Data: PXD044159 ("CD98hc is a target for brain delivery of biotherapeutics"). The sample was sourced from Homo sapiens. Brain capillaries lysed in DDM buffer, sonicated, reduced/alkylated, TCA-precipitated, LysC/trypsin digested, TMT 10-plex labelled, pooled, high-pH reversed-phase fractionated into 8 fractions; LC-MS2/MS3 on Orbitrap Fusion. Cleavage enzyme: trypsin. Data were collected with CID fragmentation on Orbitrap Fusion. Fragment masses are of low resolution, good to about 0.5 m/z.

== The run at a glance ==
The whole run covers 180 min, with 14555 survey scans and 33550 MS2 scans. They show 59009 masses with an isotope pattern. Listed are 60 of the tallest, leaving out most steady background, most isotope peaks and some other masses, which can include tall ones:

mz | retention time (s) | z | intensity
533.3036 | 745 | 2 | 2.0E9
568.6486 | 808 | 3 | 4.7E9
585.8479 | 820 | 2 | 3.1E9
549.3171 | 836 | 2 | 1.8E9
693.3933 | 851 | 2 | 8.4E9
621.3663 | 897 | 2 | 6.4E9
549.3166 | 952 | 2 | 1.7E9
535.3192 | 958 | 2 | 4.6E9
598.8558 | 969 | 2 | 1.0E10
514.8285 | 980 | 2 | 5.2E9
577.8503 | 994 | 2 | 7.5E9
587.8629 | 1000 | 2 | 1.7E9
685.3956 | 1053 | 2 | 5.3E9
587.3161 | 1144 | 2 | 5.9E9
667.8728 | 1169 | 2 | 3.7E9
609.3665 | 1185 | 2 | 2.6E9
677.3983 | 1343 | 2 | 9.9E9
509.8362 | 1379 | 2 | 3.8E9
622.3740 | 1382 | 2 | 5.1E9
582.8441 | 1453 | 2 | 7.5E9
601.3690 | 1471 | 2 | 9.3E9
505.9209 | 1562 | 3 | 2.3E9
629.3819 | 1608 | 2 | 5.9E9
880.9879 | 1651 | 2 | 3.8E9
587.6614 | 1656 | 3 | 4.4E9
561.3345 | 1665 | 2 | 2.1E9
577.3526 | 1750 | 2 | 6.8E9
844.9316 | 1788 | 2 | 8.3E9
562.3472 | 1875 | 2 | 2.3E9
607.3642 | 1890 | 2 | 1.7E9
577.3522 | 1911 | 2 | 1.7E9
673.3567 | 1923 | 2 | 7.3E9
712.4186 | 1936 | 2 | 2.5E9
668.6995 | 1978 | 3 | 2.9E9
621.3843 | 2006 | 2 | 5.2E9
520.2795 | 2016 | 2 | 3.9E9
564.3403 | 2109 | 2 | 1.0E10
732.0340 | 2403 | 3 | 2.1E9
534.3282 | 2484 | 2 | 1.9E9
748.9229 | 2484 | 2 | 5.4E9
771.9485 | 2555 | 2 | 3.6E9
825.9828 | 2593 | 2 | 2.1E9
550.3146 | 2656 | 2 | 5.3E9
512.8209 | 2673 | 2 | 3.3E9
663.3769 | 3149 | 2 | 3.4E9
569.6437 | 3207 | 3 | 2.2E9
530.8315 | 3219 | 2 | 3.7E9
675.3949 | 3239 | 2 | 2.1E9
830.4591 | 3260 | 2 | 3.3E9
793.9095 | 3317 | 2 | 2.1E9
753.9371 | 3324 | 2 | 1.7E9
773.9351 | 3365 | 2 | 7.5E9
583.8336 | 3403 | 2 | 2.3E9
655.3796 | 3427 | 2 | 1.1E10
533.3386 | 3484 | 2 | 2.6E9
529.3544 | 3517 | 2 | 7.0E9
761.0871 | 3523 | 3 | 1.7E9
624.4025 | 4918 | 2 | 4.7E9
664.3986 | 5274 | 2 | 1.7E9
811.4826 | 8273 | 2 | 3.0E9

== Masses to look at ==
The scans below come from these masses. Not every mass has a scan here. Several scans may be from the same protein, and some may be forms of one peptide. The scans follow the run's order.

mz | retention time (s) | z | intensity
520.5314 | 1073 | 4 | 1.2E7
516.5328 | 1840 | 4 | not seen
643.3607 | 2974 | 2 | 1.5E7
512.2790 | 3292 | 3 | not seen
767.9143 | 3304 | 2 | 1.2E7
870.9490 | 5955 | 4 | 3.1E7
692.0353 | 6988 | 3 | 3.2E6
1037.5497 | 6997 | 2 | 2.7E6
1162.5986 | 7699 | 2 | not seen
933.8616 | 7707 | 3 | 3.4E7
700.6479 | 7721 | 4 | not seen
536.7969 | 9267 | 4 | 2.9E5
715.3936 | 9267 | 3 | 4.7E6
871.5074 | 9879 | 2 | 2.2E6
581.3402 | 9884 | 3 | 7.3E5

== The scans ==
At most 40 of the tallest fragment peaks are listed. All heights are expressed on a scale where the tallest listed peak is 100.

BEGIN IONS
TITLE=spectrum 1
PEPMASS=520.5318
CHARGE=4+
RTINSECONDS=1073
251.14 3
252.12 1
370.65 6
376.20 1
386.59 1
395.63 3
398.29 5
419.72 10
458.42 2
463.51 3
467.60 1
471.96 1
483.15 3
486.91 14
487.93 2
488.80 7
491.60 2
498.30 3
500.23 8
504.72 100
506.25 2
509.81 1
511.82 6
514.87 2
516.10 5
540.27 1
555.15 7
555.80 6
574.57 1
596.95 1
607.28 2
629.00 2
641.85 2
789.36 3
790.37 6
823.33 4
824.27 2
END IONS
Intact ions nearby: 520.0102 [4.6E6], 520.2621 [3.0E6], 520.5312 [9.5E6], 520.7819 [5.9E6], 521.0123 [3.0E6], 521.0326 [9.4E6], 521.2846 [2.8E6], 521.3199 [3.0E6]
Peak assignments:
m/z 458.42: y7 2+
m/z 486.91: y8 2+ +G
m/z 419.72: y10 3+ +M[Oxidation]H
m/z 823.33: b5
m/z 824.27: b5 13C
Top candidate: [TMT6plex]-YLTSEM[Oxidation]HGARPGASK[TMT6plex]
Estimated confidence: 99%
Protein: von Willebrand factor (VWF, P04275)

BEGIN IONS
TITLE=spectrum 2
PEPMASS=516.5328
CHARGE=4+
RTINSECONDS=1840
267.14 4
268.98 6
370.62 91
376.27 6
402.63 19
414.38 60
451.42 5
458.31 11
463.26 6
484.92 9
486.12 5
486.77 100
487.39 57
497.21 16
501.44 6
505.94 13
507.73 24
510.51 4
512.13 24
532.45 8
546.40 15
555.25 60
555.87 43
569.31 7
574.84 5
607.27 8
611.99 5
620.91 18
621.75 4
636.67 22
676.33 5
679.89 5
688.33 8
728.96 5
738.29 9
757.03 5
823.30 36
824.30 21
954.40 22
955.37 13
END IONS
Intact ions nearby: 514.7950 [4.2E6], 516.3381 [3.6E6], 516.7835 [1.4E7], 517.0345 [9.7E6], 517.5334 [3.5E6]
Compared with scan 1, the neutral mass is about 16.00 Da lighter. Shared peaks include scan 1's b5, y7 2+ and y8 2+. Shifted by that mass, divided by the ion's charge: that scan's y10 3+ to 414.38.
Peak assignments:
m/z 376.27: y1 +K[TMT6plex]
m/z 463.26: y2 +S
m/z 688.33: y5 +PGA
m/z 458.31: y7 2+ +AR
m/z 486.77: y8 2+ +G
m/z 555.25: y9 2+ +H
m/z 370.62: y9 3+
m/z 620.91: y10 2+ +M
m/z 414.38: y10 3+
m/z 728.96: y12 2+ +SE
m/z 607.27: b3 +[TMT6plex]-YLT
m/z 823.30: b5 +SE
m/z 954.40: b6 +M
m/z 574.84: b8 2+ +HG
m/z 546.40: b7 2+ or y9-H2O 2+
m/z 512.13: precursor-H2O 4+
m/z 824.30: b5 13C
m/z 955.37: b6 13C
Top candidate: [TMT6plex]-YLTSEMHGARPGASK[TMT6plex]
Estimated confidence: 99%
Protein: von Willebrand factor (VWF, P04275)

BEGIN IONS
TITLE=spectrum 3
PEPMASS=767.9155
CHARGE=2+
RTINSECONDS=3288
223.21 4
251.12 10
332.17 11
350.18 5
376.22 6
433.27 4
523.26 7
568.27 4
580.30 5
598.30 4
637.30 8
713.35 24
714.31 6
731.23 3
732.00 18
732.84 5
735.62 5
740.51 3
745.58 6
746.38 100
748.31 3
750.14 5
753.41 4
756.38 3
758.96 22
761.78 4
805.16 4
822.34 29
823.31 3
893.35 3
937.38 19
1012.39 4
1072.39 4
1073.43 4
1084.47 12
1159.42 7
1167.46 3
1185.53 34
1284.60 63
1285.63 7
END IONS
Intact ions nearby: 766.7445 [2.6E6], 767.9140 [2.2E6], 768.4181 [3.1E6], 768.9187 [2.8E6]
Peak assignments:
m/z 376.22: y1 +K[TMT6plex]
m/z 523.26: y2 +F
m/z 637.30: y3 +N
m/z 822.34: y5 +GQ
m/z 937.38: y6 +D
m/z 1084.47: y7 +F
m/z 1185.53: y8 +T
m/z 1284.60: y9 +V
m/z 251.12: b2 +HI
m/z 350.18: b3 +V
m/z 598.30: b5 +TF
m/z 713.35: b6 +D
m/z 1012.39: b9 +GQN
m/z 1159.42: b10 +F
m/z 748.31: y4-NH3
m/z 1167.46: y8-H2O
m/z 332.17: b3-H2O
m/z 433.27: b4-H2O
m/z 223.21: a2
m/z 758.96: precursor-H2O 2+
m/z 714.31: b6 13C
m/z 823.31: y5 13C
m/z 1285.63: y9 13C
Top candidate: HIVTFDGQNFK[TMT6plex]
Estimated confidence: 99%
Protein: von Willebrand factor (VWF, P04275)

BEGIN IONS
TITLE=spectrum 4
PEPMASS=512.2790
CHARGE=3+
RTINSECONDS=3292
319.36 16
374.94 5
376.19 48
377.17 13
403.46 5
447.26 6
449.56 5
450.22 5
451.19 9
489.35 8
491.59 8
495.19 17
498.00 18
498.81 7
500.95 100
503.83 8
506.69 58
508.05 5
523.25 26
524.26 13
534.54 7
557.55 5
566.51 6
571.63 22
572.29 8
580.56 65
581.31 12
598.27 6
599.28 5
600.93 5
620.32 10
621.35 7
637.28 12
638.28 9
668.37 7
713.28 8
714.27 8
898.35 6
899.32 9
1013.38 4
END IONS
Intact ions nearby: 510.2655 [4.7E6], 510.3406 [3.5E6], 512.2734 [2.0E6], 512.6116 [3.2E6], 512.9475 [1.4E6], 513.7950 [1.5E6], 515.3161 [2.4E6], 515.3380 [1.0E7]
Same neutral mass as scan 3, at another charge and at about the same time. Shared peaks include scan 3's b5, b6, y1, y2 and y3.
Peak assignments:
m/z 376.19: y1 +K[TMT6plex]
m/z 523.25: y2 +F
m/z 637.28: y3 +N
m/z 319.36: y3 2+
m/z 451.19: b4
m/z 598.27: b5 +F
m/z 713.28: b6 +D
m/z 898.35: b8 +GQ
m/z 449.56: b8 2+
m/z 506.69: b9 2+ +N
m/z 580.56: b10 2+ +F
m/z 620.32: y3-NH3
m/z 571.63: b10-H2O 2+ or b10-NH3 2+
m/z 377.17: y1 13C
Top candidate: HIVTFDGQNFK[TMT6plex]
Estimated confidence: 99%
Protein: von Willebrand factor (VWF, P04275)

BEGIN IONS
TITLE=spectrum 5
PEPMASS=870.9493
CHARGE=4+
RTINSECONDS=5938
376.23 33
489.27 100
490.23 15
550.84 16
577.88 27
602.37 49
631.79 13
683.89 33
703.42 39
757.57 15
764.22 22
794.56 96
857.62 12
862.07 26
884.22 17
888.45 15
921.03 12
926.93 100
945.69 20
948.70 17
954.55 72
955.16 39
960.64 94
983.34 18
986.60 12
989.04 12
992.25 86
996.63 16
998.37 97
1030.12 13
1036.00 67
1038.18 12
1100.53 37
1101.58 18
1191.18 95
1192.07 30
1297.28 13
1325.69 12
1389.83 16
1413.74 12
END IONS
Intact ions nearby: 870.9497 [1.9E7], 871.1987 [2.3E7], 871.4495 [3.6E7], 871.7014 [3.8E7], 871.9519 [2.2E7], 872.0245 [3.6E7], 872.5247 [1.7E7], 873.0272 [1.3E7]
Peak assignments:
m/z 376.23: y1 +K[TMT6plex]
m/z 489.27: y2 +L
m/z 602.37: y3 +L
m/z 703.42: y4 +T
m/z 888.45: y6 +GQ
m/z 1100.53: y8 +PD
m/z 550.84: y8 2+
m/z 1413.74: y22 2+
m/z 577.88: b8 2+
m/z 683.89: b10 2+ +PD
m/z 631.79: b14 3+
m/z 996.63: b15 2+ +V
m/z 1191.18: b18 2+ +TC[Carbamidomethyl]Q
m/z 794.56: b18 3+
m/z 1297.28: b20 2+ +PD
m/z 1325.69: b21 2+ +G
m/z 884.22: b21 3+
m/z 1389.83: b22 2+ +Q
m/z 926.93: b22 3+
m/z 960.64: b23 3+ +T
m/z 998.37: b24 3+ +L
m/z 1036.00: b25 3+ +L
m/z 986.60: y7-NH3
m/z 1038.18: b16-H2O 2+
m/z 490.23: y2 13C
m/z 1101.58: y8 13C
Top candidate: [TMT6plex]-RPGDVWTLPDQC[Carbamidomethyl]HTVTC[Carbamidomethyl]QPDGQTLLK[TMT6plex]
Estimated confidence: 90%
Protein: von Willebrand factor (VWF, P04275)

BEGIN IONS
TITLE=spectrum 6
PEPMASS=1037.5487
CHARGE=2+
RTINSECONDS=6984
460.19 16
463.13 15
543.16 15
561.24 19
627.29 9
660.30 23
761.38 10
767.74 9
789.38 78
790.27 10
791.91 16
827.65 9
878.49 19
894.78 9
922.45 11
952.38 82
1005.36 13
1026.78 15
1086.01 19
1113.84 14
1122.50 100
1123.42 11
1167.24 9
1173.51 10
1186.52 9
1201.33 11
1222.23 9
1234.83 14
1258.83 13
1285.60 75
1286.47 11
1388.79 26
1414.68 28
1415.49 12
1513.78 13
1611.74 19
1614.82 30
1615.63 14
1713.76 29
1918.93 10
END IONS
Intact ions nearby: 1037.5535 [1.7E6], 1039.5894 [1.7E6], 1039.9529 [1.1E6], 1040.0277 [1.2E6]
Peak assignments:
m/z 463.13: y2 +SK[TMT6plex]
m/z 878.49: y6
m/z 1122.50: y8 +PF
m/z 1285.60: y9 +Y
m/z 1414.68: y10 +E
m/z 1513.78: y11 +V
m/z 1614.82: y12 +T
m/z 1713.76: y13 +V
m/z 460.19: b2 +[TMT6plex]-MV
m/z 561.24: b3 +T
m/z 660.30: b4 +V
m/z 789.38: b5 +E
m/z 952.38: b6 +Y
m/z 1611.74: b12
m/z 543.16: b3-H2O
m/z 761.38: a5
m/z 790.27: b5 13C
m/z 1123.42: y8 13C
m/z 1286.47: y9 13C
m/z 1415.49: y10 13C
m/z 1615.63: y12 13C
Top candidate: [TMT6plex]-MVTVEYPFSEAQSK[TMT6plex]
Estimated confidence: 99%
Protein: von Willebrand factor (VWF, P04275)

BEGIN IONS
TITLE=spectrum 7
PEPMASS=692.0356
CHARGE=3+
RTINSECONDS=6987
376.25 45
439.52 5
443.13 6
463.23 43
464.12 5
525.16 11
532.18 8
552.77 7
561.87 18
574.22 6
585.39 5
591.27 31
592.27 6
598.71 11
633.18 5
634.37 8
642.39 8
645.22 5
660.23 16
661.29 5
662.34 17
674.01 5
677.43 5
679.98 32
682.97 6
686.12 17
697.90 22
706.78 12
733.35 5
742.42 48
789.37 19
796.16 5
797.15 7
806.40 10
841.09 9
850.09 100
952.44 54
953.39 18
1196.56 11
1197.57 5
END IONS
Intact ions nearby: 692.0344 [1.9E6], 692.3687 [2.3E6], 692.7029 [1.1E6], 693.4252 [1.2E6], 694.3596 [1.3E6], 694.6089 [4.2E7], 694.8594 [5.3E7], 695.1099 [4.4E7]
The same neutral mass as scan 6, in a different charge state and at about the same time. The peaks in common include scan 6's b4, b5, b6 and y2.
Peak assignments:
m/z 376.25: y1 +K[TMT6plex]
m/z 463.23: y2 +S
m/z 591.27: y3 +Q
m/z 662.34: y4 +A
m/z 561.87: y8 2+
m/z 660.23: b4
m/z 789.37: b5 +E
m/z 952.44: b6 +Y
m/z 525.16: b7 2+ +P
m/z 1196.56: b8 +F
m/z 598.71: b8 2+
m/z 706.78: b10 2+ +SE
m/z 742.42: b11 2+ +A
m/z 806.40: b12 2+ +Q
m/z 850.09: b13 2+ +S
m/z 574.22: y3-NH3
m/z 645.22: y4-NH3
m/z 552.77: y8-H2O 2+
m/z 634.37: y9-H2O 2+
m/z 633.18: b9-H2O 2+
m/z 697.90: b10-H2O 2+
m/z 733.35: b11-H2O 2+
m/z 841.09: b13-H2O 2+
m/z 686.12: precursor-H2O 3+
m/z 464.12: y2 13C
m/z 592.27: y3 13C
m/z 661.29: b4 13C
m/z 953.39: b6 13C
m/z 1197.57: b8 13C
Top candidate: [TMT6plex]-MVTVEYPFSEAQSK[TMT6plex]
Estimated confidence: 99%
Protein: von Willebrand factor (VWF, P04275)

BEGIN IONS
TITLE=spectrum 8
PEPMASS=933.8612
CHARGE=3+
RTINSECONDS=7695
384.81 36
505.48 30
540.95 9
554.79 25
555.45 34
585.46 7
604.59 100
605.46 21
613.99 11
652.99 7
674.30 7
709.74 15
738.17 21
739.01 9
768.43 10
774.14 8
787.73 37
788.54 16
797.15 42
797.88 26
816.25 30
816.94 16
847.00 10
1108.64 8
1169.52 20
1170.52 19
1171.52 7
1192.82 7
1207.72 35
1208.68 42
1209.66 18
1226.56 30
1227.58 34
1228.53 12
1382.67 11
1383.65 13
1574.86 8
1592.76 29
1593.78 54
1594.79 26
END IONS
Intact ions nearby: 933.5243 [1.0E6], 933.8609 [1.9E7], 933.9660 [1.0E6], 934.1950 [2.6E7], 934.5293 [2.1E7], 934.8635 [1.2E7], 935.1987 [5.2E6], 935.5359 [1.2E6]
Peak assignments:
m/z 674.30: y5
m/z 1169.52: y10
m/z 585.46: y10 2+
m/z 1226.56: y11 +G
m/z 613.99: y11 2+
m/z 1382.67: y13 +GV
m/z 1592.76: y15 +PI
m/z 797.15: y15 2+
m/z 768.43: b5
m/z 384.81: b5 2+
m/z 505.48: b7 2+ +IQ
m/z 1108.64: b8 +V
m/z 554.79: b8 2+
m/z 604.59: b9 2+ +V
m/z 652.99: b10 2+ +P
m/z 709.74: b11 2+ +I
m/z 738.17: b12 2+ +G
m/z 787.73: b13 2+ +V
m/z 816.25: b14 2+ +G
m/z 1574.86: y15-H2O
m/z 1207.72: b9 or y23 2+
Top candidate: [TMT6plex]-RLPGDIQVVPIGVGPNANVQELER
Estimated confidence: 90%
Protein: von Willebrand factor (VWF, P04275)

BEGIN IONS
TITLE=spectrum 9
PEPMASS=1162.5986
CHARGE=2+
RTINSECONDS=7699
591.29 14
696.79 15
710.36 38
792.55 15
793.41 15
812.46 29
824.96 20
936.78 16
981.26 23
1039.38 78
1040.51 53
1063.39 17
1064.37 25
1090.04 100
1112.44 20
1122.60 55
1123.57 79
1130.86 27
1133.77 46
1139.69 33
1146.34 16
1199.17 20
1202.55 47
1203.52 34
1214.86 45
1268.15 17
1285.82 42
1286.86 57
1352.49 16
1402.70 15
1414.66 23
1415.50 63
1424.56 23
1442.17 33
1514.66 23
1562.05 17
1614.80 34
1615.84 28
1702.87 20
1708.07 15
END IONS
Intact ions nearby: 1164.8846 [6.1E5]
Relative to scan 7, this peptide measures about 250.10 Da heavier. Shared peaks include scan 7's y3. Moved by the same mass: that scan's b5 to 1039.38 (b7 here), b6 to 1202.55 (b8 here).
Peak assignments:
m/z 591.29: y3 +QSK[TMT6plex]
m/z 1122.60: y8
m/z 1285.82: y9 +Y
m/z 1414.66: y10 +E
m/z 1614.80: y12 +TV
m/z 710.36: b4
m/z 1039.38: b7 +TVE
m/z 1202.55: b8 +Y
m/z 793.41: b5-H2O
m/z 1040.51: b7 13C
m/z 1203.52: b8 13C
m/z 1615.84: y12 13C
Top candidate: [TMT6plex]-SYMVTVEYPFSEAQSK[TMT6plex]
Estimated confidence: 90%
Protein: von Willebrand factor (VWF, P04275)

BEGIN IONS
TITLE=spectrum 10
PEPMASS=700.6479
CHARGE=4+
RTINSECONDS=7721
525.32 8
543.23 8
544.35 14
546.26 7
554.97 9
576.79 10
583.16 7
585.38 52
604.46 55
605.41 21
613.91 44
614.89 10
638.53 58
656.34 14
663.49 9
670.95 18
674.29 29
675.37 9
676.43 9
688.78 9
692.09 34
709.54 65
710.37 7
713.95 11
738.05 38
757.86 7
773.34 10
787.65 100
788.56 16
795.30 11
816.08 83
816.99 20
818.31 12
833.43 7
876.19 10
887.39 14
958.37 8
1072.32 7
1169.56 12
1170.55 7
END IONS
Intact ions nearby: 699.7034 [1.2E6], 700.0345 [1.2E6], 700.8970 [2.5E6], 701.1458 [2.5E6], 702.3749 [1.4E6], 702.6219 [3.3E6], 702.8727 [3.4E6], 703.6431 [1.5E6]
Same neutral mass as scan 8, at another charge and at about the same time. The peaks in common include scan 8's b11 2+, b12 2+, b13 2+, b14 2+, y5, y10, y10 2+ and y11 2+.
Peak assignments:
m/z 546.26: y4
m/z 674.29: y5 +Q
m/z 773.34: y6 +V
m/z 887.39: y7 +N
m/z 958.37: y8 +A
m/z 1072.32: y9 +N
m/z 1169.56: y10 +P
m/z 585.38: y10 2+
m/z 613.91: y11 2+ +G
m/z 663.49: y12 2+ +V
m/z 692.09: y13 2+ +G
m/z 554.97: b8 2+
m/z 604.46: b9 2+ +V
m/z 709.54: b11 2+ +PI
m/z 738.05: b12 2+ +G
m/z 787.65: b13 2+ +V
m/z 816.08: b14 2+ +G
m/z 656.34: y5-H2O
m/z 675.37: y5 13C
m/z 1170.55: y10 13C
Top candidate: [TMT6plex]-RLPGDIQVVPIGVGPNANVQELER
Estimated confidence: 99%
Protein: von Willebrand factor (VWF, P04275)

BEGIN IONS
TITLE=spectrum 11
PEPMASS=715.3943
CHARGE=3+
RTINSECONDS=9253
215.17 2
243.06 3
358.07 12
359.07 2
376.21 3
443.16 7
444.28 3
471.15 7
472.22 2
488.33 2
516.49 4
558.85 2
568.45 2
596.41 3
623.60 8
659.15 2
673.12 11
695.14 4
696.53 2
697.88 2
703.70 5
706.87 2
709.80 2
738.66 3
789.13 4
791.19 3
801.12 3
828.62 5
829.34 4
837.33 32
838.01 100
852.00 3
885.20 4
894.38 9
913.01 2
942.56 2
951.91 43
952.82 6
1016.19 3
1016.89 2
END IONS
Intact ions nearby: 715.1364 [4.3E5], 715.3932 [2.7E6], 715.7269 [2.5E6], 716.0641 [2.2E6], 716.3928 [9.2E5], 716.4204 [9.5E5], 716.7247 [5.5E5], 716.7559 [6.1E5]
Peak assignments:
m/z 376.21: y1 +K[TMT6plex]
m/z 623.60: y9 2+
m/z 673.12: y10 2+ +V
m/z 738.66: y11 2+ +M
m/z 789.13: y12 2+ +T
m/z 837.33: y13 2+ +P
m/z 894.38: y14 2+ +L
m/z 596.41: y14 3+
m/z 951.91: y15 2+ +D
m/z 1016.19: y16 2+ +E
m/z 243.06: b2 +IE
m/z 358.07: b3 +D
m/z 471.15: b4 +L
m/z 359.07: b3 13C
m/z 472.22: b4 13C
Top candidate: IEDLPTMVTLGNSFLHK[TMT6plex]
Estimated confidence: 99%
Protein: von Willebrand factor (VWF, P04275)

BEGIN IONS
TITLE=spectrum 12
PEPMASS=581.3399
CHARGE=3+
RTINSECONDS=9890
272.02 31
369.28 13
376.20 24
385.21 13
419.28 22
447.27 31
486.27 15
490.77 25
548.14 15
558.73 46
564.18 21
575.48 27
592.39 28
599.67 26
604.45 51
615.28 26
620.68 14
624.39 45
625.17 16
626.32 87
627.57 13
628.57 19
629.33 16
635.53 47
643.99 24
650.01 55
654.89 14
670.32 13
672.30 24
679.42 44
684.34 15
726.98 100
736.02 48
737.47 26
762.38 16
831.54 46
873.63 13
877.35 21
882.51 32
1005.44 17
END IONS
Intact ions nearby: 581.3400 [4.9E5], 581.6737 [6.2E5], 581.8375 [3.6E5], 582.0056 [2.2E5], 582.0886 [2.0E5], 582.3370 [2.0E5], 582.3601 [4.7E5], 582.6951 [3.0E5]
Peak assignments:
m/z 272.02: y2 +PR
m/z 385.21: y3 +L
m/z 486.27: y4 +T
m/z 615.28: y5 +E
m/z 762.38: y6 +F
m/z 877.35: y7 +D
m/z 1005.44: y8 +Q
m/z 624.39: b4
m/z 737.47: b5 +I
m/z 490.77: b7 2+ +QD
m/z 564.18: b8 2+ +F
m/z 679.42: b10 2+ +ET
m/z 736.02: b11 2+ +L
m/z 670.32: b10-H2O 2+
m/z 726.98: b11-H2O 2+
m/z 575.48: precursor-H2O 3+
Top candidate: [TMT6plex]-APILIQDFETLPR
Estimated confidence: 99%
Protein: von Willebrand factor (VWF, P04275)

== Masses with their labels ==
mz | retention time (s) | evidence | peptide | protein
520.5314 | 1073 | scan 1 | [TMT6plex]-YLTSEM[Oxidation]HGARPGASK[TMT6plex] | VWF
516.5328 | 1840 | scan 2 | [TMT6plex]-YLTSEMHGARPGASK[TMT6plex] | VWF
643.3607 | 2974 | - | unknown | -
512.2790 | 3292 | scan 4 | HIVTFDGQNFK[TMT6plex] | VWF
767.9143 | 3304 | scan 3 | HIVTFDGQNFK[TMT6plex] | VWF
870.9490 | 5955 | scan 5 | [TMT6plex]-RPGDVWTLPDQC[Carbamidomethyl]HTVTC[Carbamidomethyl]QPDGQTLLK[TMT6plex] | VWF
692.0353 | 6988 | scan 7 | [TMT6plex]-MVTVEYPFSEAQSK[TMT6plex] | VWF
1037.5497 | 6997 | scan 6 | [TMT6plex]-MVTVEYPFSEAQSK[TMT6plex] | VWF
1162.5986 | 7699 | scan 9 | [TMT6plex]-SYMVTVEYPFSEAQSK[TMT6plex] | VWF
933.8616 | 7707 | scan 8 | [TMT6plex]-RLPGDIQVVPIGVGPNANVQELER | VWF
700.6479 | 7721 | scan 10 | [TMT6plex]-RLPGDIQVVPIGVGPNANVQELER | VWF
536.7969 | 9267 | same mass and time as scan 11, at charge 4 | IEDLPTMVTLGNSFLHK[TMT6plex] | VWF
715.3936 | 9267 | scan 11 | IEDLPTMVTLGNSFLHK[TMT6plex] | VWF
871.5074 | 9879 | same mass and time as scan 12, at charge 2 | [TMT6plex]-APILIQDFETLPR | VWF
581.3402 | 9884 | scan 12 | [TMT6plex]-APILIQDFETLPR | VWF

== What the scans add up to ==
- Scans 1, 2, 3, 4, 5, 6, 7, 8, 9, 10, 11 and 12: 8 peptides of von Willebrand factor (VWF, P04275). These scans cover residues 1543-1558, 1618-1641, 1647-1659, 1780-1794, 1854-1870, 1888-1913 and 1957-1967 of its 2813 residues.